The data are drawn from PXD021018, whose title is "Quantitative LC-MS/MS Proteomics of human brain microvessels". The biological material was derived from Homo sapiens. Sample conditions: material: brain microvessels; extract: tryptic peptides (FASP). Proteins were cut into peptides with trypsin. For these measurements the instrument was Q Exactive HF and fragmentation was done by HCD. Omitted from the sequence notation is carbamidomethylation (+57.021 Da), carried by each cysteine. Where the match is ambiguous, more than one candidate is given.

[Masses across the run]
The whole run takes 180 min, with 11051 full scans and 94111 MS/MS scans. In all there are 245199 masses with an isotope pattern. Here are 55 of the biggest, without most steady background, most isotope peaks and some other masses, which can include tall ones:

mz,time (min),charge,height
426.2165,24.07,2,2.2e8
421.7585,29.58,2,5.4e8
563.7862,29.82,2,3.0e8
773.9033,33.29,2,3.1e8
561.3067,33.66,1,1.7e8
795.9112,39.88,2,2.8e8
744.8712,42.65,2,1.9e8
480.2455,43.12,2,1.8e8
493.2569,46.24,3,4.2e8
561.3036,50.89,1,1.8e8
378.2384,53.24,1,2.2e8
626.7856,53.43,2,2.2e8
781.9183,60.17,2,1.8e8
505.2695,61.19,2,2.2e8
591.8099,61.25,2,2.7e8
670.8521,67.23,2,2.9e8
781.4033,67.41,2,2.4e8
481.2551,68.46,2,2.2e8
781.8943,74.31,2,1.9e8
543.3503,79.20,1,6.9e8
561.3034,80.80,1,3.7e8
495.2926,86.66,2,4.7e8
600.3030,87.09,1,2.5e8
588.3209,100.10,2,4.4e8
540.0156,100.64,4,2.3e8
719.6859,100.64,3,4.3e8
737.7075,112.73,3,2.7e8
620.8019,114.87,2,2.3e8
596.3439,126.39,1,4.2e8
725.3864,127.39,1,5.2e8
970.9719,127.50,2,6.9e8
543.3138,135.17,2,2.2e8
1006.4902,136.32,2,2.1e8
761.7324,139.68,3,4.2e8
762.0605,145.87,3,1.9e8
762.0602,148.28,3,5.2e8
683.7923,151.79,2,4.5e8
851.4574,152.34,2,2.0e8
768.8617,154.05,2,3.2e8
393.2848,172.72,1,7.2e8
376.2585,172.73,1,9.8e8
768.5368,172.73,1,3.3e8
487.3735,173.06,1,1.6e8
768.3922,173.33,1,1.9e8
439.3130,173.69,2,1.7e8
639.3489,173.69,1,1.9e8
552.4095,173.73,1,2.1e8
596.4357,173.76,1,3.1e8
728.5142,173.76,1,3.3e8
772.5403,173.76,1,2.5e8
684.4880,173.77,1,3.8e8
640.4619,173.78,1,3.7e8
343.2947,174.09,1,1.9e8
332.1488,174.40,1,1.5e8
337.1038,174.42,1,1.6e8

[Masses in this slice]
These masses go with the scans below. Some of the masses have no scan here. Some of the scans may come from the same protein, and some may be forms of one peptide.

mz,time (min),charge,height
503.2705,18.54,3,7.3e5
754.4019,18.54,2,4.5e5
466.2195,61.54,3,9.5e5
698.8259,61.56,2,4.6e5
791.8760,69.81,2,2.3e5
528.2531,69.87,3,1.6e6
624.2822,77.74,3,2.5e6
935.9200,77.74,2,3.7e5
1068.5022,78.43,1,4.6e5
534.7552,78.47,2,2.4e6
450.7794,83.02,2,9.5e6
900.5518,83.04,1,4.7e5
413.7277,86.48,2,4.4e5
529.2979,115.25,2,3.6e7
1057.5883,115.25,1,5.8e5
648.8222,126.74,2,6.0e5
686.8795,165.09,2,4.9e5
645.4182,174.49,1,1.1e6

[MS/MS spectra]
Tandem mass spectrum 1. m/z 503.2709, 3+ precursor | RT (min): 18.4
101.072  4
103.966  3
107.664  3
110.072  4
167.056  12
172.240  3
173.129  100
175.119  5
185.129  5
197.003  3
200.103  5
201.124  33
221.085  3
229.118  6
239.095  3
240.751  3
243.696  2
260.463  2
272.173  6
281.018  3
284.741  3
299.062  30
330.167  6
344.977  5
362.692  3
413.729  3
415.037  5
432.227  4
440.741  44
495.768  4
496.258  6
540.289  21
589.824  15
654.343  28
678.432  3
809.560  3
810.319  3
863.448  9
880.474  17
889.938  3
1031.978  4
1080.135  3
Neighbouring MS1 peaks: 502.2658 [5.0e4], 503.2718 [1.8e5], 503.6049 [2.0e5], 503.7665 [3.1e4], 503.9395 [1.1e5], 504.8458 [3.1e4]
Assignments: 175.119 -> y1, 272.173 -> y2, 880.474 -> y8, 440.741 -> y8 2+, 540.289 -> y10 2+, 589.824 -> y11 2+, 654.343 -> y12 2+, 201.124 -> b2, 330.167 -> b3, 863.448 -> y8-NH3, 432.227 -> y8-NH3 2+, 495.768 -> y9-H2O 2+, 496.258 -> y9-NH3 2+, 173.129 -> a2, 200.103 -> int. AQ, 229.118 -> int. EV, 101.072 -> imm(Q)
Leading candidate: SLEVAQPGPSNRPR
Conf.: 90%
Could also be: none close

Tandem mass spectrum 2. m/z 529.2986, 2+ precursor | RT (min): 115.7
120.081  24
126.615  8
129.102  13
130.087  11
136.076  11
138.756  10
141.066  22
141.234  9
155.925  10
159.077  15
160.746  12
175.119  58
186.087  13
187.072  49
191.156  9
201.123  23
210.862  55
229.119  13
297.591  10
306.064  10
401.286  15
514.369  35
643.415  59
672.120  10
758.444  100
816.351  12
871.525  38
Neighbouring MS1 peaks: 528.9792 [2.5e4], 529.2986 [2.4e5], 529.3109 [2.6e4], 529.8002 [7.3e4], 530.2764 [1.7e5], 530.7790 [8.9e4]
Assignments: 175.119 -> y1, 401.286 -> y3, 514.369 -> y4, 643.415 -> y5, 758.444 -> y6, 871.525 -> y7, 187.072 -> b2, 159.077 -> a2, 201.123 -> int. DL-CO, 229.119 -> int. DL
Leading candidate: ADLDELLIR
Conf.: 99%
Could also be: none close

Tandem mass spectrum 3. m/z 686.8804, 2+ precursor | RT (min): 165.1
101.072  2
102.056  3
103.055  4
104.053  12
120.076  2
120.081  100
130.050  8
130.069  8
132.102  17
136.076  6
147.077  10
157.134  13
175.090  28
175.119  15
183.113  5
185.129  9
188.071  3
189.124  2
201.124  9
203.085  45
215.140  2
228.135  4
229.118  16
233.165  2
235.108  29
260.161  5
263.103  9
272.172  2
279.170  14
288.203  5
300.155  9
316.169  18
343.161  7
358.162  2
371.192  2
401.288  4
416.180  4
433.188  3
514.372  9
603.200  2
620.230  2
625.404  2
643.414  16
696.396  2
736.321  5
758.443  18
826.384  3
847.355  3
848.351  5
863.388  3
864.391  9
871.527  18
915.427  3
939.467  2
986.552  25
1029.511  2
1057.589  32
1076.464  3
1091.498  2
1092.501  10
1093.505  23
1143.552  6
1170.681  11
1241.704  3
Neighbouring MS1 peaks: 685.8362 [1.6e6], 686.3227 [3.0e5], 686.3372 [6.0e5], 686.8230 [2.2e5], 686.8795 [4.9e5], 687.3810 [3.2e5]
Compared with scan 2, this peptide measures about 315.16 Da heavier. The peaks in common include scan 2's y1, y3, y4, y5, y6 and y7.
Assignments: 175.119 -> y1, 288.203 -> y2, 401.288 -> y3, 514.372 -> y4, 643.414 -> y5, 758.443 -> y6, 871.527 -> y7, 986.552 -> y8, 1057.589 -> y9, 1170.681 -> y10, 1241.704 -> y11, 203.085 -> b2, 316.169 -> b3, 625.404 -> y5-H2O, 175.090 -> a2, 300.155 -> int. LAD, 358.162 -> int. LDE, 371.192 -> int. ALAD, 102.056 -> imm(E), 104.053 -> imm(M)
Leading candidate: MALADLDELLIR
Conf.: 99%
Could also be: none close

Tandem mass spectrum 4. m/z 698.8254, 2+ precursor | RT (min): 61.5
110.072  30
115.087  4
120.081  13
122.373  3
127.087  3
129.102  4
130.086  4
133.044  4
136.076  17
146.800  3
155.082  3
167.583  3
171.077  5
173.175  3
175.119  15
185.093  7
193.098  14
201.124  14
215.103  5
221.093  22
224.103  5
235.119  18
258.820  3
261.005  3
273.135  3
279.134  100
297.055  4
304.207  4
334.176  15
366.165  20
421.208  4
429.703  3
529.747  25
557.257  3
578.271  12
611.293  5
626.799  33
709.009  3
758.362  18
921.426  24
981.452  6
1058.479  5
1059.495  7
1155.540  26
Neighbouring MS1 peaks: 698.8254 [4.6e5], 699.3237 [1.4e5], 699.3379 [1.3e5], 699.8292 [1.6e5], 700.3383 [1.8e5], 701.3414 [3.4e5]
Assignments: 175.119 -> y1, 611.293 -> y4, 758.362 -> y5, 921.426 -> y6, 1058.479 -> y7, 529.747 -> y7 2+, 1155.540 -> y8, 578.271 -> y8 2+, 626.799 -> y9 2+, 224.103 -> b3-H2O, 185.093 -> int. SP, 235.119 -> int. PH, 110.072 -> imm(H), 120.081 -> imm(F), 136.076 -> imm(Y)
Leading candidate: GSPPHYFYWSR
Conf.: 99%
Could also be: none close

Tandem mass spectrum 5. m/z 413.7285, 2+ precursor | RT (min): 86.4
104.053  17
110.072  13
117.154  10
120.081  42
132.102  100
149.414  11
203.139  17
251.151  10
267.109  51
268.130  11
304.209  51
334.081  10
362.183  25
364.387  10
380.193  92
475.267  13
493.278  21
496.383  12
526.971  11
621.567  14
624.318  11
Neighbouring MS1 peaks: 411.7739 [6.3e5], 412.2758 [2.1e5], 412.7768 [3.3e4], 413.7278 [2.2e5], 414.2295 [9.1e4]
Assignments: 132.102 -> y1, 203.139 -> y2, 267.109 -> b2, 380.193 -> b3, 493.278 -> b4, 624.318 -> b5, 362.183 -> b3-H2O, 475.267 -> b4-H2O, 251.151 -> int. HL, 104.053 -> imm(M), 110.072 -> imm(H)
Leading candidate: EHLLMAL
Conf.: 98%
Could also be: none close

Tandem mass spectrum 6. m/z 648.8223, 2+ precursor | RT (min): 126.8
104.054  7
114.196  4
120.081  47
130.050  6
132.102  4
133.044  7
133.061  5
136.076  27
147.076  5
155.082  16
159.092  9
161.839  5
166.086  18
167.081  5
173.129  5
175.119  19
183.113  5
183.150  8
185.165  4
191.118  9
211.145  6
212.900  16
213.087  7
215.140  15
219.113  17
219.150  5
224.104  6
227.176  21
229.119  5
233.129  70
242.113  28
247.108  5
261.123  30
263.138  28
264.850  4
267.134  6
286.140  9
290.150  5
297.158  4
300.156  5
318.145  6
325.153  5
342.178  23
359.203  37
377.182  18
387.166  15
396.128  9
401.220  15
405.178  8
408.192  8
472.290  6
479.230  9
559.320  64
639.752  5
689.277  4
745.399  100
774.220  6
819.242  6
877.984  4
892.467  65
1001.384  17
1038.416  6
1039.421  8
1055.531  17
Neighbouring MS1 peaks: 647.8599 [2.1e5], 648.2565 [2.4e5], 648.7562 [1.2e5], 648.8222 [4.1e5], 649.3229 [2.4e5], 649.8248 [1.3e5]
Assignments: 175.119 -> y1, 359.203 -> y3, 472.290 -> y4, 559.320 -> y5, 745.399 -> y6, 892.467 -> y7, 1055.531 -> y8, 242.113 -> b3, 405.178 -> b4, 342.178 -> y3-NH3, 224.104 -> b3-H2O, 387.166 -> b4-H2O, 377.182 -> a4, 155.082 -> int. GP, 183.150 -> int. LP-CO, 211.145 -> int. LP, 233.129 -> int. PY-CO, 261.123 -> int. PY, 318.145 -> int. GPY, 408.192 -> int. PYF, 120.081 -> imm(F), 136.076 -> imm(Y), 159.092 -> imm(W)
Leading candidate: SGPYFWSLPSR
Conf.: 99%
Could also be: none close

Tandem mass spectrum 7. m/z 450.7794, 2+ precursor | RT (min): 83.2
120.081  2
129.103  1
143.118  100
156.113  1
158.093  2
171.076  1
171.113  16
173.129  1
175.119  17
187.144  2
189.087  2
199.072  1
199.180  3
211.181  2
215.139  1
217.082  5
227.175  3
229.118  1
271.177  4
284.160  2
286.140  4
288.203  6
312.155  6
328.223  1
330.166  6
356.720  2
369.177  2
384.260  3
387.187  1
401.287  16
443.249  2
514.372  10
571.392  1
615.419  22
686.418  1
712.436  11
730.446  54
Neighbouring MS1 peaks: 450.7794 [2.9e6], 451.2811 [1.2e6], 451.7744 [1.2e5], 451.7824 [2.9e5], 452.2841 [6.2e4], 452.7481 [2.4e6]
Assignments: 175.119 -> y1, 288.203 -> y2, 401.287 -> y3, 514.372 -> y4, 615.419 -> y5, 730.446 -> y6, 171.113 -> b2, 286.140 -> b3, 387.187 -> b4, 158.093 -> y1-NH3, 271.177 -> y2-NH3, 384.260 -> y3-NH3, 712.436 -> y6-H2O, 356.720 -> y6-H2O 2+, 369.177 -> b4-H2O, 143.118 -> a2, 187.144 -> int. TL-CO, 189.087 -> int. DT-CO, 199.072 -> int. DT-H2O, 199.180 -> int. LL-CO, 215.139 -> int. TL, 217.082 -> int. DT, 227.175 -> int. LL, 229.118 -> int. ID, 312.155 -> int. IDT-H2O, 328.223 -> int. TLL, 330.166 -> int. IDT, 443.249 -> int. IDTL
Leading candidate: GIDTLLIR
Conf.: 99%
Could also be: none close

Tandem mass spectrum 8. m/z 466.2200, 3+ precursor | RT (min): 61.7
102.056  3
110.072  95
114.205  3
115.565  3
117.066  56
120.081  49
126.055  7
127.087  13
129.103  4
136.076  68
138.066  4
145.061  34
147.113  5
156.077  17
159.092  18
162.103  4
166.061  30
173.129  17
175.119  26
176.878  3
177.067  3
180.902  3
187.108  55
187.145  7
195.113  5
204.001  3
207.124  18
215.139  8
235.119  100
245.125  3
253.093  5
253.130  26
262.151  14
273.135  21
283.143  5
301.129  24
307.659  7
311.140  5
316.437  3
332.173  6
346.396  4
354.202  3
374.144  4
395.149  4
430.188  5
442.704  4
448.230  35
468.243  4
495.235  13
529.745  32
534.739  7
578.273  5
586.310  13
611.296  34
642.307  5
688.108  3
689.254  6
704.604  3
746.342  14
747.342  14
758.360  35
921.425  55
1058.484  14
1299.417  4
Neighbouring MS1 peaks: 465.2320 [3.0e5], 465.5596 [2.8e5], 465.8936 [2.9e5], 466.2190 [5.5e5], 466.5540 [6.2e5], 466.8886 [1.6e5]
Same neutral mass as scan 4, in a different charge state and at about the same time. The peaks in common include that scan's y1, y4, y5, y6, y7, y7 2+ and y8 2+.
Assignments: 175.119 -> y1, 262.151 -> y2, 448.230 -> y3, 611.296 -> y4, 758.360 -> y5, 921.425 -> y6, 1058.484 -> y7, 529.745 -> y7 2+, 578.273 -> y8 2+, 145.061 -> b2, 245.125 -> y2-NH3, 311.140 -> b6-H2O 2+, 117.066 -> a2, 195.113 -> int. PP, 207.124 -> int. PH-CO, 235.119 -> int. PH, 273.135 -> int. HY-CO, 301.129 -> int. HY, 332.173 -> int. PPH, 495.235 -> int. PPHY, 642.307 -> int. PPHYF, 110.072 -> imm(H), 120.081 -> imm(F), 136.076 -> imm(Y), 159.092 -> imm(W)
Leading candidate: GSPPHYFYWSR
Conf.: 99%
Could also be: none close

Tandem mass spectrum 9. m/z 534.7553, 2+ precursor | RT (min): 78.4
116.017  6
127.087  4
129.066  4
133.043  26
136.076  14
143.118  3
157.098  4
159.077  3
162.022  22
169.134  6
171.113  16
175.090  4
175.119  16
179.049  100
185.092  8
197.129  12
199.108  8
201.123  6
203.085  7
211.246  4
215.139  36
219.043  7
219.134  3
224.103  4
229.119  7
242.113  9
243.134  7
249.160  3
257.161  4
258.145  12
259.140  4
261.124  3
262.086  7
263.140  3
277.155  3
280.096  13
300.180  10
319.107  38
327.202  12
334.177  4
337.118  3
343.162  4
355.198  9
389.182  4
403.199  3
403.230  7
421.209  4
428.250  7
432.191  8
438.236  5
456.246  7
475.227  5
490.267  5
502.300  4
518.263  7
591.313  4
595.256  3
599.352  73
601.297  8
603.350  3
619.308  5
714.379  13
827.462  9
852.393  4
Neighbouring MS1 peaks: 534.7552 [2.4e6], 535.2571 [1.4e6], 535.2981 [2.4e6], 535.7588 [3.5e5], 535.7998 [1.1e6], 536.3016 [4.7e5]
Assignments: 179.049 -> y1, 280.096 -> y2, 337.118 -> y3, 199.108 -> b2, 343.162 -> b4, 456.246 -> b5, 619.308 -> b6, 262.086 -> y2-H2O, 319.107 -> y3-H2O, 432.191 -> y4-H2O, 595.256 -> y5-H2O, 852.393 -> y8-H2O, 438.236 -> b5-H2O, 601.297 -> b6-H2O, 714.379 -> b7-H2O, 171.113 -> a2, 258.145 -> a3, 428.250 -> a5, 591.313 -> a6, 224.103 -> int. PSG-H2O, 242.113 -> int. PSG, 334.177 -> int. GLY, 355.198 -> int. PSGL, 421.209 -> int. SGLY, 518.263 -> int. PSGLY, 133.043 -> imm(C(cam)), 136.076 -> imm(Y)
Leading candidate: TPSGLYLGTC
Conf.: 99%
Could also be: none close

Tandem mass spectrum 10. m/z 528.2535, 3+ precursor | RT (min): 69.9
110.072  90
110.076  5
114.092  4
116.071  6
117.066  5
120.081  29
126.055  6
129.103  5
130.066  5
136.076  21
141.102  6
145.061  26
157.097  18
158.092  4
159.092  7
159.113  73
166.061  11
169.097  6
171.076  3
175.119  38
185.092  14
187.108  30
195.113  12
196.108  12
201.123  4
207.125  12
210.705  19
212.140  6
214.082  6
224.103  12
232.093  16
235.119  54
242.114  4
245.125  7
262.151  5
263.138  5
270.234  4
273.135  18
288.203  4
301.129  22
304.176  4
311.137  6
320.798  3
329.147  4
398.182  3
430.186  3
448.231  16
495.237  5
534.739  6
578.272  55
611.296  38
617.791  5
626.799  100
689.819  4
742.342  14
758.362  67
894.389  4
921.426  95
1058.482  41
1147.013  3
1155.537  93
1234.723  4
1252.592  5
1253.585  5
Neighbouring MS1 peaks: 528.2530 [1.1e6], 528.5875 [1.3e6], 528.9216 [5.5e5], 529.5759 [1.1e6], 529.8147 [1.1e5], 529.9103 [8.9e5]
Relative to scan 8, this peptide measures about 186.10 Da heavier. The peaks in common include scan 8's y1, y2, y3, y4, y5, y6, y7 and y8 2+.
Assignments: 175.119 -> y1, 262.151 -> y2, 448.231 -> y3, 611.296 -> y4, 758.362 -> y5, 921.426 -> y6, 1058.482 -> y7, 1155.537 -> y8, 578.272 -> y8 2+, 1252.592 -> y9, 626.799 -> y9 2+, 742.342 -> y12 2+, 187.108 -> b2, 158.092 -> y1-NH3, 245.125 -> y2-NH3, 617.791 -> y9-H2O 2+, 689.819 -> y11-H2O 2+, 169.097 -> b2-H2O, 159.113 -> a2, 117.066 -> int. SG-CO, 145.061 -> int. SG, 157.097 -> int. SP-CO, 185.092 -> int. SP, 195.113 -> int. PP, 207.125 -> int. PH-CO, 214.082 -> int. SGS-H2O, 224.103 -> int. GSP-H2O, 232.093 -> int. SGS, 235.119 -> int. PH, 242.114 -> int. GSP, 273.135 -> int. HY-CO, 301.129 -> int. HY, 311.137 -> int. YF, 329.147 -> int. SGSP, 398.182 -> int. PHY, 495.237 -> int. PPHY, 894.389 -> int. PHYFYW, 110.072 -> imm(H), 120.081 -> imm(F), 136.076 -> imm(Y), 159.092 -> imm(W), 1253.585 -> y9 isotope
Leading candidate: VSGSPPHYFYWSR
Conf.: 99%
Could also be: none close

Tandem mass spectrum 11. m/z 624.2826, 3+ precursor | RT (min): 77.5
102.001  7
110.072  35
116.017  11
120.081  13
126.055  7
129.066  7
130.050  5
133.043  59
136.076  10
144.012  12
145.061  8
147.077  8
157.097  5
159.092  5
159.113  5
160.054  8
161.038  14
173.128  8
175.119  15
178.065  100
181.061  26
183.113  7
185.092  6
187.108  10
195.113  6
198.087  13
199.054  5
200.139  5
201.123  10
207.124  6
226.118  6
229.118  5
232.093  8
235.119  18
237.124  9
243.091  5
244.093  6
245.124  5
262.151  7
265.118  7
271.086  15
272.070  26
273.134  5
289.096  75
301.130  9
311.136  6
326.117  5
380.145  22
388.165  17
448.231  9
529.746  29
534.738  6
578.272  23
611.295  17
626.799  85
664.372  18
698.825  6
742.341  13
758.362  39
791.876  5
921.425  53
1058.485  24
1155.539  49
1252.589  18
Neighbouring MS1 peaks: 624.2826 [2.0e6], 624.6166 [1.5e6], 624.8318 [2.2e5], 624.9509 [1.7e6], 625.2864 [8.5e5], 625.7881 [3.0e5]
Relative to scan 10, the neutral mass is about 288.09 Da heavier. Shared peaks include that scan's y5, y6, y7, y8, y8 2+, y9, y9 2+ and y12 2+.
Assignments: 175.119 -> y1, 262.151 -> y2, 448.231 -> y3, 611.295 -> y4, 758.362 -> y5, 921.425 -> y6, 1058.485 -> y7, 529.746 -> y7 2+, 1155.539 -> y8, 578.272 -> y8 2+, 1252.589 -> y9, 626.799 -> y9 2+, 698.825 -> y11 2+, 742.341 -> y12 2+, 791.876 -> y13 2+, 289.096 -> b2, 388.165 -> b3, 245.124 -> y2-NH3, 271.086 -> b2-H2O, 272.070 -> b2-NH3, 133.043 -> a1, 145.061 -> int. SG, 157.097 -> int. SP-CO, 159.113 -> int. VS-CO, 185.092 -> int. SP, 187.108 -> int. VS, 195.113 -> int. PP, 207.124 -> int. PH-CO, 232.093 -> int. SGS, 235.119 -> int. PH, 273.134 -> int. HY-CO, 301.130 -> int. HY, 110.072 -> imm(H), 120.081 -> imm(F), 136.076 -> imm(Y), 159.092 -> imm(W)
Leading candidate: CQVSGSPPHYFYWSR
Conf.: 99%
Could also be: none close

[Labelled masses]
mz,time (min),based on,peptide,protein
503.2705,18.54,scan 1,SLEVAQPGPSNRPR,HSPG2
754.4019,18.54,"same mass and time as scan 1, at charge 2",SLEVAQPGPSNRPR,HSPG2
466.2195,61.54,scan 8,GSPPHYFYWSR,HSPG2
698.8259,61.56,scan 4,GSPPHYFYWSR,HSPG2
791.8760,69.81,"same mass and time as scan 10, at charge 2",VSGSPPHYFYWSR,HSPG2
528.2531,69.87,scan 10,VSGSPPHYFYWSR,HSPG2
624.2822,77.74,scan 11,CQVSGSPPHYFYWSR,HSPG2
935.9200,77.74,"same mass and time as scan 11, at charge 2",CQVSGSPPHYFYWSR,HSPG2
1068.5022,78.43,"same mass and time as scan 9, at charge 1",TPSGLYLGTC,HSPG2
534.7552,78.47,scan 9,TPSGLYLGTC,HSPG2
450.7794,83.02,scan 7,GIDTLLIR,HSPG2
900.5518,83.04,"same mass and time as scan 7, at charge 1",GIDTLLIR,HSPG2
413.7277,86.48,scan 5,EHLLMAL,HSPG2
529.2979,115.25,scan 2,ADLDELLIR,HSPG2
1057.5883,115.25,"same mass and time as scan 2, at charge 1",ADLDELLIR,HSPG2
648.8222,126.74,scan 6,SGPYFWSLPSR,HSPG2
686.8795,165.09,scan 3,MALADLDELLIR,HSPG2
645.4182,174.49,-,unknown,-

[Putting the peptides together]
- Scans 1, 2, 3, 4, 5, 6, 7, 8, 9, 10 and 11: 10 peptides of Basement membrane-specific heparan sulfate proteoglycan core protein (HSPG2, P98160). These scans cover residues 986-996, 1075-1081, 1083-1090, 1147-1156, 1483-1494, 1510-1523 and 1698-1712 of its 4391 residues.